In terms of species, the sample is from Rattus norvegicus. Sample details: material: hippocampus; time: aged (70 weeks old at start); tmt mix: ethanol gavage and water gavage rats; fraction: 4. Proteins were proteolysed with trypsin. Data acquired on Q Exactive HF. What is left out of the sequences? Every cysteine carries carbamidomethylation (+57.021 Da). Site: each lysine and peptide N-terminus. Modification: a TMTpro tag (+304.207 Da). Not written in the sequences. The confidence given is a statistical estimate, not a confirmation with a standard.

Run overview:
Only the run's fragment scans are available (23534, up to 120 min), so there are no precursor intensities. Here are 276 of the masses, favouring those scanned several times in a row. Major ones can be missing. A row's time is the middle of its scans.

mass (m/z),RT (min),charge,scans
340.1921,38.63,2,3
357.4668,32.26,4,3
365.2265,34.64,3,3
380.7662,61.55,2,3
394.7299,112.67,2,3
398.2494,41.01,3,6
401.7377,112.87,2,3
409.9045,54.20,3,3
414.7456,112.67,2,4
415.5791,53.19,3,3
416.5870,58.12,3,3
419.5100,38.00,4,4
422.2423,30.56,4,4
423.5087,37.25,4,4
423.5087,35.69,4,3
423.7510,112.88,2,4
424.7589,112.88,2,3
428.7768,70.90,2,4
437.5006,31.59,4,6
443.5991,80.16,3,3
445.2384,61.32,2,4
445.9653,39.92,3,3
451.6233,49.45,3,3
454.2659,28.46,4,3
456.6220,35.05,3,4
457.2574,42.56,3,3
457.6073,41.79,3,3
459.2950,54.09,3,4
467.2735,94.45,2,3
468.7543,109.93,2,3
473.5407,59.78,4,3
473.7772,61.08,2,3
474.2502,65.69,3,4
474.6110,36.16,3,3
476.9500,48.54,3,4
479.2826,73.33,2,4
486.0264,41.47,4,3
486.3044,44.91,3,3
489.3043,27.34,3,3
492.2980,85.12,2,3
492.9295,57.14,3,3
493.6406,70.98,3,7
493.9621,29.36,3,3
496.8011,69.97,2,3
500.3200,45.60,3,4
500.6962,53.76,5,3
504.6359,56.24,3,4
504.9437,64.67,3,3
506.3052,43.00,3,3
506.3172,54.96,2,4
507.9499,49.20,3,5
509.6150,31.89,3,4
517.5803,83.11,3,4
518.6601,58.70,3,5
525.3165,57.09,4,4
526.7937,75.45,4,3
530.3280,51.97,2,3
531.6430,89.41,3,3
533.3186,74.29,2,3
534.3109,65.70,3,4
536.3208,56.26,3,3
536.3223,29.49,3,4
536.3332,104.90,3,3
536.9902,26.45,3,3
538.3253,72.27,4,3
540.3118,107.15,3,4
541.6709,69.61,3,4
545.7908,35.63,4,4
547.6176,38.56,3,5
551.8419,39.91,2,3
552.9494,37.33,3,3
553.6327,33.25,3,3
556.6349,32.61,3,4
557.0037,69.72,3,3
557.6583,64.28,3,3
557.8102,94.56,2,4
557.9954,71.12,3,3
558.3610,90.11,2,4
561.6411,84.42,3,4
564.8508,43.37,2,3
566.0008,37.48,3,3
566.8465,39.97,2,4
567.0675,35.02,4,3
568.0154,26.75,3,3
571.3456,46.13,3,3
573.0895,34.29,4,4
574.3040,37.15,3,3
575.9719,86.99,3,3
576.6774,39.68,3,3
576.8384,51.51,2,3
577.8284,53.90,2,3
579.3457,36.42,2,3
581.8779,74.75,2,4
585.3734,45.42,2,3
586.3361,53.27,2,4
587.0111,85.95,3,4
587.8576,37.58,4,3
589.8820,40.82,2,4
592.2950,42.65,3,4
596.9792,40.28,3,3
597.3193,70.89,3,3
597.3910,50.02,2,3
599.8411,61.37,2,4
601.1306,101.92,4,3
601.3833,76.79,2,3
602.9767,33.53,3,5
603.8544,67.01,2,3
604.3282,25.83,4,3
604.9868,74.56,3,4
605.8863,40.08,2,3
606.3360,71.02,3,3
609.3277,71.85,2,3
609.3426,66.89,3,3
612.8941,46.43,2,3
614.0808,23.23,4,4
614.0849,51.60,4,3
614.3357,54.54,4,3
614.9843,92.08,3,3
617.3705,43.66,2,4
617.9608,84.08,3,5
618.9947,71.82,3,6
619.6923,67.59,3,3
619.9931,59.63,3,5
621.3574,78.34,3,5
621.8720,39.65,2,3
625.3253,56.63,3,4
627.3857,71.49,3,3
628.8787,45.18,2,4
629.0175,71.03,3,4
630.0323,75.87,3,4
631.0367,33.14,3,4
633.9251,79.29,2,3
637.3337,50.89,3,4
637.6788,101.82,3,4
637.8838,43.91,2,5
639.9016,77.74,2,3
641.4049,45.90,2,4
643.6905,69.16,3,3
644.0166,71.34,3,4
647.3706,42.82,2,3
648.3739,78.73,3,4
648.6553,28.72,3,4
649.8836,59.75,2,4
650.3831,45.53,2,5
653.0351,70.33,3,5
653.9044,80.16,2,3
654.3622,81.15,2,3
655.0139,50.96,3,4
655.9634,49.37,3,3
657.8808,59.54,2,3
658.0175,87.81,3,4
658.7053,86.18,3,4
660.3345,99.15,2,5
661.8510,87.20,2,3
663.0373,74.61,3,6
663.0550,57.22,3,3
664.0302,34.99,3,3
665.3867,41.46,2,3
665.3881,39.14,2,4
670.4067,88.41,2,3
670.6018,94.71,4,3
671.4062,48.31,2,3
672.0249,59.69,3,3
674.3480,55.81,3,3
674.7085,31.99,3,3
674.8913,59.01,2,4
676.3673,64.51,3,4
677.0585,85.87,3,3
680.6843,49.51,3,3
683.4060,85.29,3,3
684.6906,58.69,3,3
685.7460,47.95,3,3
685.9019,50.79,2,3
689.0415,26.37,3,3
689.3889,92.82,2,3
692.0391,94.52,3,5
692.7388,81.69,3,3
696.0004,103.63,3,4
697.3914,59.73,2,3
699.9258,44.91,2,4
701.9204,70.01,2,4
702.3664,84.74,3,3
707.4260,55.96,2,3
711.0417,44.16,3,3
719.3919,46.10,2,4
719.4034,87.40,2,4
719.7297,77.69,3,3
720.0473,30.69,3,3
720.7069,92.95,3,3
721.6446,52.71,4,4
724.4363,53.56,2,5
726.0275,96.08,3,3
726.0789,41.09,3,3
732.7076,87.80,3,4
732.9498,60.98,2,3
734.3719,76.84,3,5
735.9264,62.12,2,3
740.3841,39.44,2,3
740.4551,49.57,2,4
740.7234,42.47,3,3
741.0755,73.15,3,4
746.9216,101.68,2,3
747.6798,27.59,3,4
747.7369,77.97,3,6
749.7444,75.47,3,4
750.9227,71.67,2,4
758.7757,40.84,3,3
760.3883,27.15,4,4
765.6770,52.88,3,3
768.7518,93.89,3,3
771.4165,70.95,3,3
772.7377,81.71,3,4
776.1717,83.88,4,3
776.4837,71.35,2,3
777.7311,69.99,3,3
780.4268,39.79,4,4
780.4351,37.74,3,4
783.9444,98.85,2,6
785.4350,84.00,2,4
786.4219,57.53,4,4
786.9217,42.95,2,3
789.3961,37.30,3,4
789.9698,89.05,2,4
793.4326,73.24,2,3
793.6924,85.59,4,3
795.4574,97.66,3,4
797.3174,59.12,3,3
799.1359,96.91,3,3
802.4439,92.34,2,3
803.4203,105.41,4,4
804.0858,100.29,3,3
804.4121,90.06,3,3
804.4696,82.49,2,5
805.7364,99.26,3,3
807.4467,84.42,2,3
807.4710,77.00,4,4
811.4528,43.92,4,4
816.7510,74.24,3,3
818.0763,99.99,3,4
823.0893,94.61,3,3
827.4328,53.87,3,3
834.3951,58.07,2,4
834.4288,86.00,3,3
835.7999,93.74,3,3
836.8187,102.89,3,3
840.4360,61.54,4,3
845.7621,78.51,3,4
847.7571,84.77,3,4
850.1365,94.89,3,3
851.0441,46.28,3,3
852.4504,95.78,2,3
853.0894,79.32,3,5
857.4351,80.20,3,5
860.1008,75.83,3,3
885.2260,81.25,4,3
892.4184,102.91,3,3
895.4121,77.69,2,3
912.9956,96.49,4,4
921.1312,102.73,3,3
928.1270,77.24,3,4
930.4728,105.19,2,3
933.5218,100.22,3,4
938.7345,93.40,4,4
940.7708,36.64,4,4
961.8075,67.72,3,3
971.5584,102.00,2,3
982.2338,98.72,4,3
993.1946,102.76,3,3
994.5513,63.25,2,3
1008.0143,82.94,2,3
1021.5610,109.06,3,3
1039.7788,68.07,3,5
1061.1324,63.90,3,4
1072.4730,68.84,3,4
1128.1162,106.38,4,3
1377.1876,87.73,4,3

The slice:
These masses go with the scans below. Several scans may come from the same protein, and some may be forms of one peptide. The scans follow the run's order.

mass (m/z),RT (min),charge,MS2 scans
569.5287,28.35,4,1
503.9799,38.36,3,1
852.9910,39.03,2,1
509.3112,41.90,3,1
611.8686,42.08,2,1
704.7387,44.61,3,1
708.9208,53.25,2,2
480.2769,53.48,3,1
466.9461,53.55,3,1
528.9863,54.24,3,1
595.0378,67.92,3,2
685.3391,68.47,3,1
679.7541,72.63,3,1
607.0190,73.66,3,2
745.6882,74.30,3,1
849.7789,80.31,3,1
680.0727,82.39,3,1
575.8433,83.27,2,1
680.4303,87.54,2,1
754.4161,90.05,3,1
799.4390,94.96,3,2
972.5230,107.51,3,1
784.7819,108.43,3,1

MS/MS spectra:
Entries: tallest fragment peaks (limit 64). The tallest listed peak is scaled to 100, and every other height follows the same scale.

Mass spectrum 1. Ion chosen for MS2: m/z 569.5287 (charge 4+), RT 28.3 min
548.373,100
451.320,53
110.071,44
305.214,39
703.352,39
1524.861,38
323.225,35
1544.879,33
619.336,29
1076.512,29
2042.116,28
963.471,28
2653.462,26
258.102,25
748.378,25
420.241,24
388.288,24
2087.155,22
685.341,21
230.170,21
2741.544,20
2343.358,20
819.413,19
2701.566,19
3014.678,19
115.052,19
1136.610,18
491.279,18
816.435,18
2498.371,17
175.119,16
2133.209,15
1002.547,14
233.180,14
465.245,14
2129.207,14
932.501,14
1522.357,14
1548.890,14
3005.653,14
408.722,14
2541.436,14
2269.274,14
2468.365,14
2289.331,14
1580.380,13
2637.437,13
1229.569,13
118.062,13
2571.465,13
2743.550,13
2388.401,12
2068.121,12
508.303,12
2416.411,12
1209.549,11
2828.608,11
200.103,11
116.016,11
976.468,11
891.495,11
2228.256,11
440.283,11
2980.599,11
ID: CHTIM(+15.99)NCTQTCPK
Reliability: near certain, 99%
Annotation:
H immonium	110.07
intact tag	305.21
b4(2+)	408.72
y1	451.32
b1	465.25
y2	548.37
b3-H2O	685.34
b3	703.35
b4	816.44
b5	963.47

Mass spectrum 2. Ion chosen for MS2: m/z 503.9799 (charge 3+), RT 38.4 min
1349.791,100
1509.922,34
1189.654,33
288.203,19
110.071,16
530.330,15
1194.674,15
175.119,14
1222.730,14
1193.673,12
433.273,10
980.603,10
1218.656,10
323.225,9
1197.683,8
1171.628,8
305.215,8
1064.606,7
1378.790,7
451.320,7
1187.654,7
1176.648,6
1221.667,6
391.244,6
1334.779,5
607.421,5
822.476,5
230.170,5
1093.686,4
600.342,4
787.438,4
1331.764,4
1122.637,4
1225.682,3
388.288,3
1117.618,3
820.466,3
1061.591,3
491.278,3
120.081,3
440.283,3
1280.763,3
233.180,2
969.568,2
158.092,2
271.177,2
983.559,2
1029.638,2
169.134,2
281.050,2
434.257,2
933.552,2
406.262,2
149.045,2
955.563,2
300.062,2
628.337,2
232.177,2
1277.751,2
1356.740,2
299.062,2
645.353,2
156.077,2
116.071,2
ID: QKDLELR
Reliability: very likely, 95%
Annotation:
y1-NH3	158.09
y1	175.12
y2-NH3	271.18
y2	288.20
intact tag	305.22
b1	433.27
y4	530.33
y5-NH3	628.34
y5	645.35
b3	980.60
b4	1093.69
b5	1222.73
prec	1509.92

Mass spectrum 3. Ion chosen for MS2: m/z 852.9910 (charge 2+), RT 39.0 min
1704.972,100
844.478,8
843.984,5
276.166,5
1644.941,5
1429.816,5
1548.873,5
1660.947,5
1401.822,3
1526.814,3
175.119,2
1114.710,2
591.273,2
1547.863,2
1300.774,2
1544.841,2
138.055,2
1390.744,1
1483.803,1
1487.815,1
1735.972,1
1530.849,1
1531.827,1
ID: KLLEGEETR and a sodium ion in place of a proton (+21.982 Da), position not fixed by the fragments
Reliability: likely, 75%
Lower-ranked matches: something unlisted (long shot, 25%)
Annotation:
y1	175.12
y2	276.17
y5	591.27
prec-H2O(2+)	843.98
prec-NH3(2+)	844.48
b4	1114.71
b6	1300.77
a7	1401.82
b7	1429.82
prec	1704.97

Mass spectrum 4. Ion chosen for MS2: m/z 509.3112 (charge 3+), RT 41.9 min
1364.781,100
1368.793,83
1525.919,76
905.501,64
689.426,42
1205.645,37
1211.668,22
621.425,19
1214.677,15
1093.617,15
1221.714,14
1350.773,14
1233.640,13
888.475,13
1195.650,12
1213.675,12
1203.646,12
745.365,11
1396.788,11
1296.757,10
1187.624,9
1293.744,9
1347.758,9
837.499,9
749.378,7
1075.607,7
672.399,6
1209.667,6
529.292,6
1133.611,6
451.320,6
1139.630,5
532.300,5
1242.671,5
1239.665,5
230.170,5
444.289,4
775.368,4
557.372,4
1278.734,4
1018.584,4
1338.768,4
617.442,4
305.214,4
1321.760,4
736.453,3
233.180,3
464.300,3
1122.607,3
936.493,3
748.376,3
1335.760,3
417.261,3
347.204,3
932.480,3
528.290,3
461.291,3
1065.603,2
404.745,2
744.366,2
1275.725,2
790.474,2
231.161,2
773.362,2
ID: RIDTDLGK
Reliability: near certain, 99%
Annotation:
b1(2+)	231.16
intact tag	305.21
y1	451.32
b2-NH3	557.37
y3	621.43
b3-NH3	672.40
b3	689.43
y4	736.45
b4	790.47
y5	837.50
b5-NH3	888.48
b5	905.50
b6	1018.58
y7	1065.60
b7	1075.61
prec	1525.92

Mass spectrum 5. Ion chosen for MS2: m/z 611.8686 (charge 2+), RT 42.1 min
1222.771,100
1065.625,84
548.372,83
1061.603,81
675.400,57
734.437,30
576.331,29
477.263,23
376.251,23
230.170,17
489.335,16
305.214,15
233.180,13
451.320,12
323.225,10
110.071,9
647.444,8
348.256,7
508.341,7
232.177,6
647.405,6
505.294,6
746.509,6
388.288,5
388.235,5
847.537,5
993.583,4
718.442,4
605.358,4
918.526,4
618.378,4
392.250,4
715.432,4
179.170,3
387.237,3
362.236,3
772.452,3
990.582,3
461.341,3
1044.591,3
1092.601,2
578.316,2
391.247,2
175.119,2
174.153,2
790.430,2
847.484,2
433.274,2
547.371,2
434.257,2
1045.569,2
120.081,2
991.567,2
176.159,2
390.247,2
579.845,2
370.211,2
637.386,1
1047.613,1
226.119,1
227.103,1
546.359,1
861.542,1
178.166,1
ID: SRGLSRSR
Reliability: toss-up, 50%
Lower-ranked matches: something unlisted (toss-up, 50%)
Annotation:
y1	175.12
intact tag	305.21
b1	392.25
b3	605.36
y5	618.38
y6	675.40
b4	718.44

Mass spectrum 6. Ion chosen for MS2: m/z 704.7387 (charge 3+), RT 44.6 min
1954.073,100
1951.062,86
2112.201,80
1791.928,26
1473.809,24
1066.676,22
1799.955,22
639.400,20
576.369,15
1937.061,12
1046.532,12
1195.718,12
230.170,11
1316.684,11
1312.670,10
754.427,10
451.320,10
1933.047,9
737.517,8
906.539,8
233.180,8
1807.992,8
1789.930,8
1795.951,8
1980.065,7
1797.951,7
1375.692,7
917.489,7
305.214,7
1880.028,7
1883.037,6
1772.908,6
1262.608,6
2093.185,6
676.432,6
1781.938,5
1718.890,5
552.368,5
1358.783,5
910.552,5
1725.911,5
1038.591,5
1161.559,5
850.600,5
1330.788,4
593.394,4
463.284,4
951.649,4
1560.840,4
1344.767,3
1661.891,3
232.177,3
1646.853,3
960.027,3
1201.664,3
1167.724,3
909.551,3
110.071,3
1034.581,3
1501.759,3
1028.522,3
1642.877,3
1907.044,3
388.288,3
ID: KLTDEYDSTK
Reliability: near certain, 99%
Annotation:
intact tag	305.21
y1	451.32
y2	552.37
y3	639.40
b1	737.52
y4	754.43
b2	850.60
y5	917.49
b3	951.65
y6-H2O	1028.52
y6	1046.53
b4	1066.68
y7	1161.56
a5	1167.72
b5	1195.72
y8	1262.61
a6	1330.79
b6	1358.78
y9	1375.69
b7	1473.81
b8	1560.84
b9	1661.89
prec	2112.20

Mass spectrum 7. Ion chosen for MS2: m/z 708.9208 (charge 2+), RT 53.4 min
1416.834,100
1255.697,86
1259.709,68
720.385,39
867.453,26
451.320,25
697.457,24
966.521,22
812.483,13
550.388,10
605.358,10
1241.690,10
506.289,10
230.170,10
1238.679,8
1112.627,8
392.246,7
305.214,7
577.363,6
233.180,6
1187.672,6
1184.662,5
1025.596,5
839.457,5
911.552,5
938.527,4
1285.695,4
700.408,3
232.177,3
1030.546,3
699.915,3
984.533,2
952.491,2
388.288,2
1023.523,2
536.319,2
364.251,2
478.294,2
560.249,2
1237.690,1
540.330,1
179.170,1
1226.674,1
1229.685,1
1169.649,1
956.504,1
ID: SNVDFVK
Reliability: near certain, 99%
Annotation:
intact tag	305.21
a1	364.25
b1	392.25
y1	451.32
a2	478.29
b2	506.29
y2	550.39
a3	577.36
b3	605.36
y3	697.46
prec-H2O(2+)	699.92
prec-NH3(2+)	700.41
b4	720.39
y4	812.48
a5	839.46
b5	867.45
y5	911.55
a6	938.53
b6	966.52
y6	1025.60
prec	1416.83

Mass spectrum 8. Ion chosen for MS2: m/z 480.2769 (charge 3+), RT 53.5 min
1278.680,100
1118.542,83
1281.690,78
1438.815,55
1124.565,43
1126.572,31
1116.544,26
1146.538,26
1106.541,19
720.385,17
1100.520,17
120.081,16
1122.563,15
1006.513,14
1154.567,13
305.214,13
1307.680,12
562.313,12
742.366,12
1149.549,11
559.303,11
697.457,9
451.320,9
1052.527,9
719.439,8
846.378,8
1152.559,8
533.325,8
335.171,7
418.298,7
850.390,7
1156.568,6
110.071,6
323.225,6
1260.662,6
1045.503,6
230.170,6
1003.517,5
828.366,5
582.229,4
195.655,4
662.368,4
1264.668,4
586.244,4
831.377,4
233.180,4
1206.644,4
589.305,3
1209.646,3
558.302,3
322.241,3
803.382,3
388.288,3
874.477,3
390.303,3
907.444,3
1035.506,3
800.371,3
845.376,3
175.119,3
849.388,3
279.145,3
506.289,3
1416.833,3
ID: unidentified

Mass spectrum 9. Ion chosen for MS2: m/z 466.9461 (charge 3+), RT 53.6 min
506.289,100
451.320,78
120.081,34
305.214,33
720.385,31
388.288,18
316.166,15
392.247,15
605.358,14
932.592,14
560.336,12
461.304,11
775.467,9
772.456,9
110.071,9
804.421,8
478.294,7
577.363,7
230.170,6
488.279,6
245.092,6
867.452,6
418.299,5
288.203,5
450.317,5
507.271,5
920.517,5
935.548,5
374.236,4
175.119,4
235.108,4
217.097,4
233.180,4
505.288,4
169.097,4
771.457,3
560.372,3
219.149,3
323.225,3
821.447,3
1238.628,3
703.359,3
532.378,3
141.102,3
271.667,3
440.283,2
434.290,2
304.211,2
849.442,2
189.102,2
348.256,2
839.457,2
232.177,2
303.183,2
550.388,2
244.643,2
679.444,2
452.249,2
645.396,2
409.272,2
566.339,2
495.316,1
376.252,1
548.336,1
ID: unassigned

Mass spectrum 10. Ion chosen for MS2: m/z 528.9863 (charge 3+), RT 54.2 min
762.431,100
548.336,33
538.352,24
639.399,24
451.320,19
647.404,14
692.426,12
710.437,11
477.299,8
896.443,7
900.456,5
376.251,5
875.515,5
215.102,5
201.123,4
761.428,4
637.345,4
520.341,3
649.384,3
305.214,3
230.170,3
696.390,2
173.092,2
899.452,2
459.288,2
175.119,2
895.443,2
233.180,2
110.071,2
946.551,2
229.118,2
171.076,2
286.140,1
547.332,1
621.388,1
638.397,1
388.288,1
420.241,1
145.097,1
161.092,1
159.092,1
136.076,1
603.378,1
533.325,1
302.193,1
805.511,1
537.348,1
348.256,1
ID: ATAVDIATSK
Reliability: near certain, 99%
Annotation:
internal TA-CO	145.10
internal TA	173.09
internal DI-CO	201.12
internal VD	215.10
internal DI	229.12
internal AVD	286.14
intact tag	305.21
a1	348.26
b1	376.25
y1	451.32
b2-H2O	459.29
b2	477.30
a3	520.34
y2	538.35
b3	548.34
y3-H2O	621.39
y3	639.40
b4	647.40
y4-H2O	692.43
y4	710.44
b5	762.43
y5-H2O	805.51
b6	875.52
b7	946.55

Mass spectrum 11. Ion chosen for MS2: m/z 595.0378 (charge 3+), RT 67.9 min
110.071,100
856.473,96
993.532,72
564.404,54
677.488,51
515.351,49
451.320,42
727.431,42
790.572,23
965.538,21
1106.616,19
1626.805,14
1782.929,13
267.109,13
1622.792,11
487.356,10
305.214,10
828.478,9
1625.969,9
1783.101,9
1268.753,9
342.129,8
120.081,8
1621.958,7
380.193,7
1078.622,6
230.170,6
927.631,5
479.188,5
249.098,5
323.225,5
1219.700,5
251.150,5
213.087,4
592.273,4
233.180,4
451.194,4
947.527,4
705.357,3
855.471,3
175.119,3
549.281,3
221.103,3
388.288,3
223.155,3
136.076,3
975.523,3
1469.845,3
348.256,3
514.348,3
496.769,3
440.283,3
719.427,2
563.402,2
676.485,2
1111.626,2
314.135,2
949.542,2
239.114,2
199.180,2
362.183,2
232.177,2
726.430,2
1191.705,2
ID: PIPDEHLILK
Reliability: near certain, 99%
Annotation:
H immonium	110.07
internal PD	213.09
internal HL-CO	223.16
internal EH-CO	239.11
internal EH-H2O	249.10
internal HL	251.15
internal EH	267.11
intact tag	305.21
internal PDE	342.13
internal EHL-H2O	362.18
internal EHL	380.19
y1	451.32
internal PDEH	479.19
a2	487.36
b2	515.35
y2	564.40
internal PDEHL	592.27
y3	677.49
internal PDEHLI	705.36
b4	727.43
y4	790.57
a5	828.48
b5	856.47
y5	927.63
a6	965.54
b6-H2O	975.52
b6	993.53
a7	1078.62
b7	1106.62
a8	1191.71
b8	1219.70
y8	1268.75
prec	1783.10

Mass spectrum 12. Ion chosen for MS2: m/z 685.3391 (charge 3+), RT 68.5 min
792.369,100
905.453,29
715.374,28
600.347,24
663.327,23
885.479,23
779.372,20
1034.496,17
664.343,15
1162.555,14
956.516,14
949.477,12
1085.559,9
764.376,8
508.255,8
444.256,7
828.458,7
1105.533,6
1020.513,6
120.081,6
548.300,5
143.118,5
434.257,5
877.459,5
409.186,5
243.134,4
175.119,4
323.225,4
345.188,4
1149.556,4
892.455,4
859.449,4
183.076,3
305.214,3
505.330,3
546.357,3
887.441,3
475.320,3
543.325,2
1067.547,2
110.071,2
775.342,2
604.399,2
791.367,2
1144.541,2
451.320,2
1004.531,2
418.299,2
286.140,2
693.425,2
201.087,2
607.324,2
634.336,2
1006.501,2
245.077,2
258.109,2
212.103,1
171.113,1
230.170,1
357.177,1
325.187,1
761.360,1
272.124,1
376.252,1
ID: ENDEIEAGIDGVVSM(+15.99)R
Reliability: near certain, 99%
Annotation:
internal GI-CO	143.12
internal GI	171.11
y1	175.12
internal EA-H2O	183.08
internal EA	201.09
internal EI	243.13
internal DE	245.08
internal EAG	258.11
internal DGV	272.12
internal GID	286.14
intact tag	305.21
y3-CH4SO	345.19
internal AGID	357.18
y3	409.19
b1	434.26
y4-CH4SO	444.26
y4	508.26
y5-CH4SO	543.33
b2	548.30
y6-CH4SO	600.35
y5	607.32
b3	663.33
y6	664.34
y7-CH4SO	715.37
y7-H2O	761.36
a4	764.38
b4-NH3	775.34
y7	779.37
b4	792.37
y8-CH4SO	828.46
a5	877.46
y9-CH4SO	885.48
b5-H2O	887.44
y8	892.46
b5	905.45
y9	949.48
y10-CH4SO	956.52
a6	1006.50
y10	1020.51
b6	1034.50
y11-CH4SO	1085.56
b7	1105.53
b8-H2O	1144.54
y11	1149.56
b8	1162.56

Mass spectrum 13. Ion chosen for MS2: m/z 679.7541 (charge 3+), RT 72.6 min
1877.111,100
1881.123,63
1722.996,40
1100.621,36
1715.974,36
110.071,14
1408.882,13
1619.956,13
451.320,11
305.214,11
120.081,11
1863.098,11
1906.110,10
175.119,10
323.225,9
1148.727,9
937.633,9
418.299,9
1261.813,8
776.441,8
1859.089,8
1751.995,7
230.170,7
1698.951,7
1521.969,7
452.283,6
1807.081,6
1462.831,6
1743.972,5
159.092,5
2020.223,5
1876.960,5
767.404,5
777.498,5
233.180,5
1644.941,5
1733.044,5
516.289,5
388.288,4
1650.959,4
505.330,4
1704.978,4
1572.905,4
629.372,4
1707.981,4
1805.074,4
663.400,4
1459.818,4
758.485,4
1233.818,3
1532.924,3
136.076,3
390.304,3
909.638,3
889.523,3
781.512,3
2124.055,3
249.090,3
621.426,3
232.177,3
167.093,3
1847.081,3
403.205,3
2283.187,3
ID: LSKPNIFILNNR
Reliability: near certain, 99%
Annotation:
F immonium	120.08
y1	175.12
intact tag	305.21
a1	390.30
y3	403.21
b1	418.30
b2	505.33
y4	516.29
y5	629.37
y6	776.44
y7	889.52
a3	909.64
b3	937.63
y9	1100.62
b5	1148.73
a6	1233.82
b6	1261.81
b7	1408.88
b8	1521.97
y10	1532.92
y11	1619.96

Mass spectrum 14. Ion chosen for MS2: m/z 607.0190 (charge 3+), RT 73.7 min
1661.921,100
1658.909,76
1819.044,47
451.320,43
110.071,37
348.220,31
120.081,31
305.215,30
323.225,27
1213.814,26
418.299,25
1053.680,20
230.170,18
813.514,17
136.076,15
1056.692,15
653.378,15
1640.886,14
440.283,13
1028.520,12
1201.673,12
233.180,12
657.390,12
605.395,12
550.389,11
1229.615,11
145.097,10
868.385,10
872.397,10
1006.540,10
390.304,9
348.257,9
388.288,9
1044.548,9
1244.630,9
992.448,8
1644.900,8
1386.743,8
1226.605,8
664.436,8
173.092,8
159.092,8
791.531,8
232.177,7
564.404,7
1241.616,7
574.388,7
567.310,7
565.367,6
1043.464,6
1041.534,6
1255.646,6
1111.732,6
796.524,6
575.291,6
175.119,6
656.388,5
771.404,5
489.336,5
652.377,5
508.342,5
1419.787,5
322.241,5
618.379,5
ID: LAESSVDLNLK with a sodium ion in place of a proton (+21.982 Da); the site is not settled
Reliability: toss-up, 40%
Lower-ranked matches: something unlisted (toss-up, 60%)
Annotation:
intact tag	305.22
a1	390.30
b1	418.30
y1	451.32
b2	489.34
y2	564.40
b3	618.38
y4	791.53
b7	1028.52
y8	1201.67
b9	1255.65
prec	1819.04

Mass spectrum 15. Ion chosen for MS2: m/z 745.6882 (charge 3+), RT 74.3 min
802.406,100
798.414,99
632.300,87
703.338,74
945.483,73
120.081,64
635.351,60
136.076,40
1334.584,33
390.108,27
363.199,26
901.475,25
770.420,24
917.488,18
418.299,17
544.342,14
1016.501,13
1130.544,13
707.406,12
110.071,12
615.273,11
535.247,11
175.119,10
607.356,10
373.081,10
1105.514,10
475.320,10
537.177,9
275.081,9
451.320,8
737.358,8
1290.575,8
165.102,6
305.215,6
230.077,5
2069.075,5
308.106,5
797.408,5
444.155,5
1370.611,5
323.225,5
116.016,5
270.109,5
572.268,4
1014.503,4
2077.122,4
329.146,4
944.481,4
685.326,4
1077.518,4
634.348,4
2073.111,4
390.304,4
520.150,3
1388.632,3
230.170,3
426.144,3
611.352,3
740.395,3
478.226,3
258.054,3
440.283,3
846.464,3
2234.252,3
ID: LGCYFCNDVVAPGDSTR
Reliability: near certain, 99%
Annotation:
F immonium	120.08
Y immonium	136.08
y1	175.12
internal ND	230.08
internal PGD	270.11
internal CN	275.08
intact tag	305.22
internal FC	308.11
internal NDV	329.15
y3	363.20
internal CND	390.11
a1	390.30
b1	418.30
b2	475.32
y4	478.23
y5	535.25
internal FCND	537.18
a3	607.36
y6-NH3	615.27
y6	632.30
b3	635.35
y7-H2O	685.33
y7	703.34
a4	770.42
b4	798.41
y8	802.41
y9	901.48
a5	917.49
b5	945.48
y10	1016.50
a6	1077.52
b6	1105.51
y11	1130.54
y12	1290.58
b8	1334.58

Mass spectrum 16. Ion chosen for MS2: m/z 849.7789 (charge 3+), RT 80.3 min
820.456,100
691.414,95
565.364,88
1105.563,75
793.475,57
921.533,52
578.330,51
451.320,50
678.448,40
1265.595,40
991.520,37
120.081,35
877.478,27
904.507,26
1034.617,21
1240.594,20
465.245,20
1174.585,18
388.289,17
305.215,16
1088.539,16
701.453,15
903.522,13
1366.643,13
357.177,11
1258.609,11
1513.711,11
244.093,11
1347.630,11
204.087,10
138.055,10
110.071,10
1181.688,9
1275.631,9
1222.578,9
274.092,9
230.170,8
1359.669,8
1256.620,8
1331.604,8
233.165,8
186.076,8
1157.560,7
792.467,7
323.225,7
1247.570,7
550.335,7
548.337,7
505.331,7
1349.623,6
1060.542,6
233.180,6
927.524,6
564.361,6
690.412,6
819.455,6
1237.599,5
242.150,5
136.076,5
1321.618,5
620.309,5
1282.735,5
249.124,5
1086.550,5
ID: CILEGNNCTFIQDINK
Reliability: near certain, 99%
Annotation:
F immonium	120.08
internal IQ	242.15
internal QD	244.09
internal TF	249.12
intact tag	305.22
internal IQD	357.18
y1	451.32
b1	465.25
y2-NH3	548.34
a2	550.34
y2	565.36
b2	578.33
y3	678.45
b3	691.41
y4	793.48
b4	820.46
b5	877.48
y5-H2O	903.52
y5-NH3	904.51
y5	921.53
b6	991.52
y6	1034.62
b7-NH3	1088.54
b7	1105.56
y7	1181.69
a8	1237.60
b8	1265.60
y8	1282.74
b9-NH3	1349.62
b9	1366.64
b10	1513.71

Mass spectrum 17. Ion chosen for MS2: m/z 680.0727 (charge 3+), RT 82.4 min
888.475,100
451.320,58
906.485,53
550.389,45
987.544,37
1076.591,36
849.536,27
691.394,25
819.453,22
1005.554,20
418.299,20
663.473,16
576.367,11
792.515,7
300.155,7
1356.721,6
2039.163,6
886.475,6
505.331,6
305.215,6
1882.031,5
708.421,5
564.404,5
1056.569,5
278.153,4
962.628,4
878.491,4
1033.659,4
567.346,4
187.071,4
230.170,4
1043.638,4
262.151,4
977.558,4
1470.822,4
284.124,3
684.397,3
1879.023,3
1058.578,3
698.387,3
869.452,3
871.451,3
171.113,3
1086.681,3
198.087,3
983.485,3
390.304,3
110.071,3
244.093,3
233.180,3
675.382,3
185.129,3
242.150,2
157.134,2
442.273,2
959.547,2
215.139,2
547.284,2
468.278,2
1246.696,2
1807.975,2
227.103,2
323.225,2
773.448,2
ID: ISADQSVALGELVK
Reliability: near certain, 99%
Annotation:
internal AL-CO	157.13
internal VA	171.11
internal AL	185.13
internal AD	187.07
internal ALG	242.15
internal DQ	244.09
internal LGE	300.16
intact tag	305.22
a1	390.30
b1	418.30
y1	451.32
b2	505.33
y2	550.39
b3	576.37
y3	663.47
b4	691.39
y4	792.52
b5	819.45
y5	849.54
a6	878.49
b6-H2O	888.48
b6	906.49
y6	962.63
a7	977.56
b7-H2O	987.54
b7	1005.55
y7	1033.66
b8-H2O	1058.58
b8	1076.59
b10	1246.70
b12-H2O	1470.82

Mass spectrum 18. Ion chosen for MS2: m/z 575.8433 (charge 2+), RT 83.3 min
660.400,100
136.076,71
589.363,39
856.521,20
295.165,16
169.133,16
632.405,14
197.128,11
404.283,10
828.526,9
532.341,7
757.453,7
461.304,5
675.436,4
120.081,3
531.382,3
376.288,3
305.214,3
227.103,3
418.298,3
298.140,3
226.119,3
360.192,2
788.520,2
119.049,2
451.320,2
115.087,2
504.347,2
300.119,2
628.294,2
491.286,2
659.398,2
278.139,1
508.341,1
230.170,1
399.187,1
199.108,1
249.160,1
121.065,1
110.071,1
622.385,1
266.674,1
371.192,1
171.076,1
ID: VGAGAPVYL
Reliability: near certain, 99%
Annotation:
Y immonium	136.08
internal PV-CO	169.13
internal PV	197.13
internal GAP	226.12
y2	295.17
intact tag	305.21
internal PVY	360.19
a1	376.29
b1	404.28
b2	461.30
y4	491.29
a3	504.35
b3	532.34
b4	589.36
a5	632.41
b5	660.40
b6	757.45
a7	828.53
b7	856.52

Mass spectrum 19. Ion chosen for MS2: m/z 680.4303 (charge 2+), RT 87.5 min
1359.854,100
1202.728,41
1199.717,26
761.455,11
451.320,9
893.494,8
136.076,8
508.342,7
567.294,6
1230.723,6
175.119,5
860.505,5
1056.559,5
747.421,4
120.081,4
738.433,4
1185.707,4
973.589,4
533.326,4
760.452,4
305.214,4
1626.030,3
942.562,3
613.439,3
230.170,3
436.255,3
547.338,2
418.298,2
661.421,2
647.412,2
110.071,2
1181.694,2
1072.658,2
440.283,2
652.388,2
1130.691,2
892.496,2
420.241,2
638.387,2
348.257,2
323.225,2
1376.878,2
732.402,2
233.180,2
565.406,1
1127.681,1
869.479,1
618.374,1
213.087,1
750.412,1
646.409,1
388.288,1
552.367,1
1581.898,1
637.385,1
ID: LEAELLVLR
Reliability: very likely, 90%
Annotation:
y1	175.12
intact tag	305.21
b1	418.30
b2	547.34
y5	613.44
b3	618.37
b4	747.42
b5	860.51
y8	942.56
b6	973.59
b7	1072.66
prec	1359.85

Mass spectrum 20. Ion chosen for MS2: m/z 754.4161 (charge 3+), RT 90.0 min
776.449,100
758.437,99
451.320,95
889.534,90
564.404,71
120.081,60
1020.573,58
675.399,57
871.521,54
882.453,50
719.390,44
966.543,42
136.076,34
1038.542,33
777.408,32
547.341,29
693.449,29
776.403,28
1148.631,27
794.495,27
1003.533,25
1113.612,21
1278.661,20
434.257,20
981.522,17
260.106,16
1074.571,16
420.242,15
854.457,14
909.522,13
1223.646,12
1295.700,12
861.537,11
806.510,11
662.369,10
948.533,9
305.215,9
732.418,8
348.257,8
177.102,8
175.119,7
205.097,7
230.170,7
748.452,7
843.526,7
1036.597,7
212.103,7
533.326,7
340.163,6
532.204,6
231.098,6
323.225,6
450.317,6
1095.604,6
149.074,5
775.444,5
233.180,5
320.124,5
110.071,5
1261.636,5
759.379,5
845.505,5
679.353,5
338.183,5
ID: EIQTLMQFGDTEIK
Reliability: near certain, 99%
Annotation:
F immonium	120.08
internal FG-CO	177.10
internal FG	205.10
internal TE	231.10
internal MQ	260.11
intact tag	305.22
internal FGD	320.12
b1	434.26
y1	451.32
b2	547.34
y2	564.40
b3	675.40
y3	693.45
a4	748.45
b4-H2O	758.44
b4	776.45
y4	794.50
a5	861.54
b5-H2O	871.52
b5	889.53
y5	909.52
y6-H2O	948.53
y6	966.54
b6	1020.57
y7-H2O	1095.60
y7	1113.61
b7	1148.63
b8	1295.70

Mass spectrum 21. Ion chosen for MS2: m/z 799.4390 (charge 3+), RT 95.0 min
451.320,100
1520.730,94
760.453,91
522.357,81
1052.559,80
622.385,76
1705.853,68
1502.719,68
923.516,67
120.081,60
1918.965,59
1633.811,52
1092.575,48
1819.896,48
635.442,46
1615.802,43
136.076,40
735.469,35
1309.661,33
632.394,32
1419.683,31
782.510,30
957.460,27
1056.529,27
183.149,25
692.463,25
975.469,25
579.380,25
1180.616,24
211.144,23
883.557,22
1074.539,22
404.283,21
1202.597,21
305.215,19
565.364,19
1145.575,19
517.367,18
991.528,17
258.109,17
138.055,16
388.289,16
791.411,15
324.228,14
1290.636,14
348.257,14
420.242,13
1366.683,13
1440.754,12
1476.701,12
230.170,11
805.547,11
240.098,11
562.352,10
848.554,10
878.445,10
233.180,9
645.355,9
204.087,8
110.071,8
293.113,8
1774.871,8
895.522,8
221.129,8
ID: VLDQYEQEGFTFLAK
Reliability: near certain, 99%
Annotation:
F immonium	120.08
Y immonium	136.08
intact tag	305.22
b1	404.28
y1	451.32
b2	517.37
y2	522.36
b3	632.39
y3	635.44
b4	760.45
y4	782.51
y5	883.56
a5	895.52
b5	923.52
b6	1052.56
b7	1180.62
b8	1309.66
b9	1366.68

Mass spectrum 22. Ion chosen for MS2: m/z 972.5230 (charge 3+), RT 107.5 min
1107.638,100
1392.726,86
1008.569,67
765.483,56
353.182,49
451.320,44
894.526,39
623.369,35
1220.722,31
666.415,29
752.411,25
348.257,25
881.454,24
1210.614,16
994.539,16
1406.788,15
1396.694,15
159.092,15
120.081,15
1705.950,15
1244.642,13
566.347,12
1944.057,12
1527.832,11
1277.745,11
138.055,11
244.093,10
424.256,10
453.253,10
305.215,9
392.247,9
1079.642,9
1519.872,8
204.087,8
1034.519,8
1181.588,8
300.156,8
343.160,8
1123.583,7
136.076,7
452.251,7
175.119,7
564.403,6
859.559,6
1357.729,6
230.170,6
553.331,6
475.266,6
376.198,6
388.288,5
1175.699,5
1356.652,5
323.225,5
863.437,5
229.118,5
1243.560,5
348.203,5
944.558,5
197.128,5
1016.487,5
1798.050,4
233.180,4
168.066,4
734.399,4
ID: TFLVENVIGEIWSELEEGDK
Reliability: near certain, 99%
Annotation:
F immonium	120.08
W immonium	159.09
internal VE	229.12
internal EN	244.09
internal IGE	300.16
intact tag	305.22
internal VEN	343.16
y1	451.32
b2	553.33
y2	566.35
y3	623.37
b3	666.42
y4-H2O	734.40
y4	752.41
b4	765.48
y5-H2O	863.44
y5	881.45
b5	894.53
y6	994.54
b6	1008.57
a7	1079.64
b7	1107.64
y7	1123.58
y8	1210.61
b8	1220.72
b9	1277.75
y9	1396.69
b10	1406.79
b11	1519.87
b12	1705.95

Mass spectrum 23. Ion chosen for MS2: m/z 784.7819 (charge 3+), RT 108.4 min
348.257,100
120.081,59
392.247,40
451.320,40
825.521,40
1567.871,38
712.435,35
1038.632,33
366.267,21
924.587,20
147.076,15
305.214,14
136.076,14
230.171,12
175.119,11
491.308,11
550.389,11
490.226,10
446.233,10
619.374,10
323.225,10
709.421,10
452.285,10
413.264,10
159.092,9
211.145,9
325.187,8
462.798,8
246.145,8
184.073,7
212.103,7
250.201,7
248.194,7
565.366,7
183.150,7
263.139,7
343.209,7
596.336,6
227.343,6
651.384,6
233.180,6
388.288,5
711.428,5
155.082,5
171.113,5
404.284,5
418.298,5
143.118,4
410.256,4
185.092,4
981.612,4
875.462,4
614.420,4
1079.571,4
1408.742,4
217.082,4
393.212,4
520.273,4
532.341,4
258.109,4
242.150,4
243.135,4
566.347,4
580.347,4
ID: FLFLVGGFAEAPLLQQAVQ
Reliability: near certain, 99%
Annotation:
F immonium	120.08
y1	147.08
y2	246.15
intact tag	305.21
b1	452.29
b2	565.37
internal PLLQQ	580.35
internal PLLQQA	651.38
b3	712.44
b4	825.52
b5	924.59
b6	981.61
b7	1038.63
y10-NH3	1079.57

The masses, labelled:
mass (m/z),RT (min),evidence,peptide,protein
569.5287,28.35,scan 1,CHTIM(+15.99)NCTQTCPK,Sdhb
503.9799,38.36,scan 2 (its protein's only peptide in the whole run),QKDLELR,Rpap3 (rests on one peptide)
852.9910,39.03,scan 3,"KLLEGEETR, carrying a sodium ion in place of a proton (+21.982 Da) at an undetermined site (uncertain)","Nefl (or a close relative), if the peptide is right"
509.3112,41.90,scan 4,RIDTDLGK,Sdhb
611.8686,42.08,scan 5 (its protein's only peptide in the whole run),SRGLSRSR (only a guess),"Rbm27, if the peptide is right (rests on one peptide)"
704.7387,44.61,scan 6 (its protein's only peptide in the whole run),KLTDEYDSTK,Scg3 (rests on one peptide)
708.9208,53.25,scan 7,SNVDFVK,Hspa12a
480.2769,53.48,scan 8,unassigned,-
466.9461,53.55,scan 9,unassigned,-
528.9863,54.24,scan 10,ATAVDIATSK,Hspa12a
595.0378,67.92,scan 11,PIPDEHLILK,Sec31a
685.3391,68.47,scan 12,ENDEIEAGIDGVVSM(+15.99)R,Fahd1
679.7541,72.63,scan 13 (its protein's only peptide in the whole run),LSKPNIFILNNR,Mfn1 (rests on one peptide)
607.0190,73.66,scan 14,LAESSVDLNLK with a sodium ion in place of a proton (+21.982 Da) (unlocalised) (only a guess),"Atg7, if the peptide is right"
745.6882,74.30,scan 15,LGCYFCNDVVAPGDSTR,Atg7
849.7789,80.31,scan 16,CILEGNNCTFIQDINK,Mtpap
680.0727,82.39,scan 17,ISADQSVALGELVK,Hspa12a
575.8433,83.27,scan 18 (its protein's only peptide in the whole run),VGAGAPVYL,Histone H2A type 1-C (P0C169) (or a close relative) (rests on one peptide)
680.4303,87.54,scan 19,LEAELLVLR,Nefl
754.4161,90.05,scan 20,EIQTLMQFGDTEIK,Hspa12a
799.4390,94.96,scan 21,VLDQYEQEGFTFLAK,Atg7
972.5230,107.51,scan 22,TFLVENVIGEIWSELEEGDK,Hspa12a
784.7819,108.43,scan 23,FLFLVGGFAEAPLLQQAVQ,Hspa12a

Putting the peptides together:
- Scans 1 and 4: 2 peptides of Succinate dehydrogenase [ubiquinone] iron-sulfur subunit, mitochondrial (Sdhb, P21913). These scans cover residues 118-125 and 245-257 of its 282 residues.
- Scans 7, 10, 17, 20, 22 and 23: 6 peptides of Heat shock 70 kDa protein 12A (Hspa12a, A0A8I6A691). These scans cover residues 307-326, 444-450, 493-511, 588-601 and 657-680 of its 691 residues.
- Scans 15 and 21: 2 peptides of Ubiquitin-like modifier-activating enzyme ATG7 (Atg7, Q641Y5). These scans cover residues 543-559 and 648-662 of its 698 residues. Scan 14 may belong here too.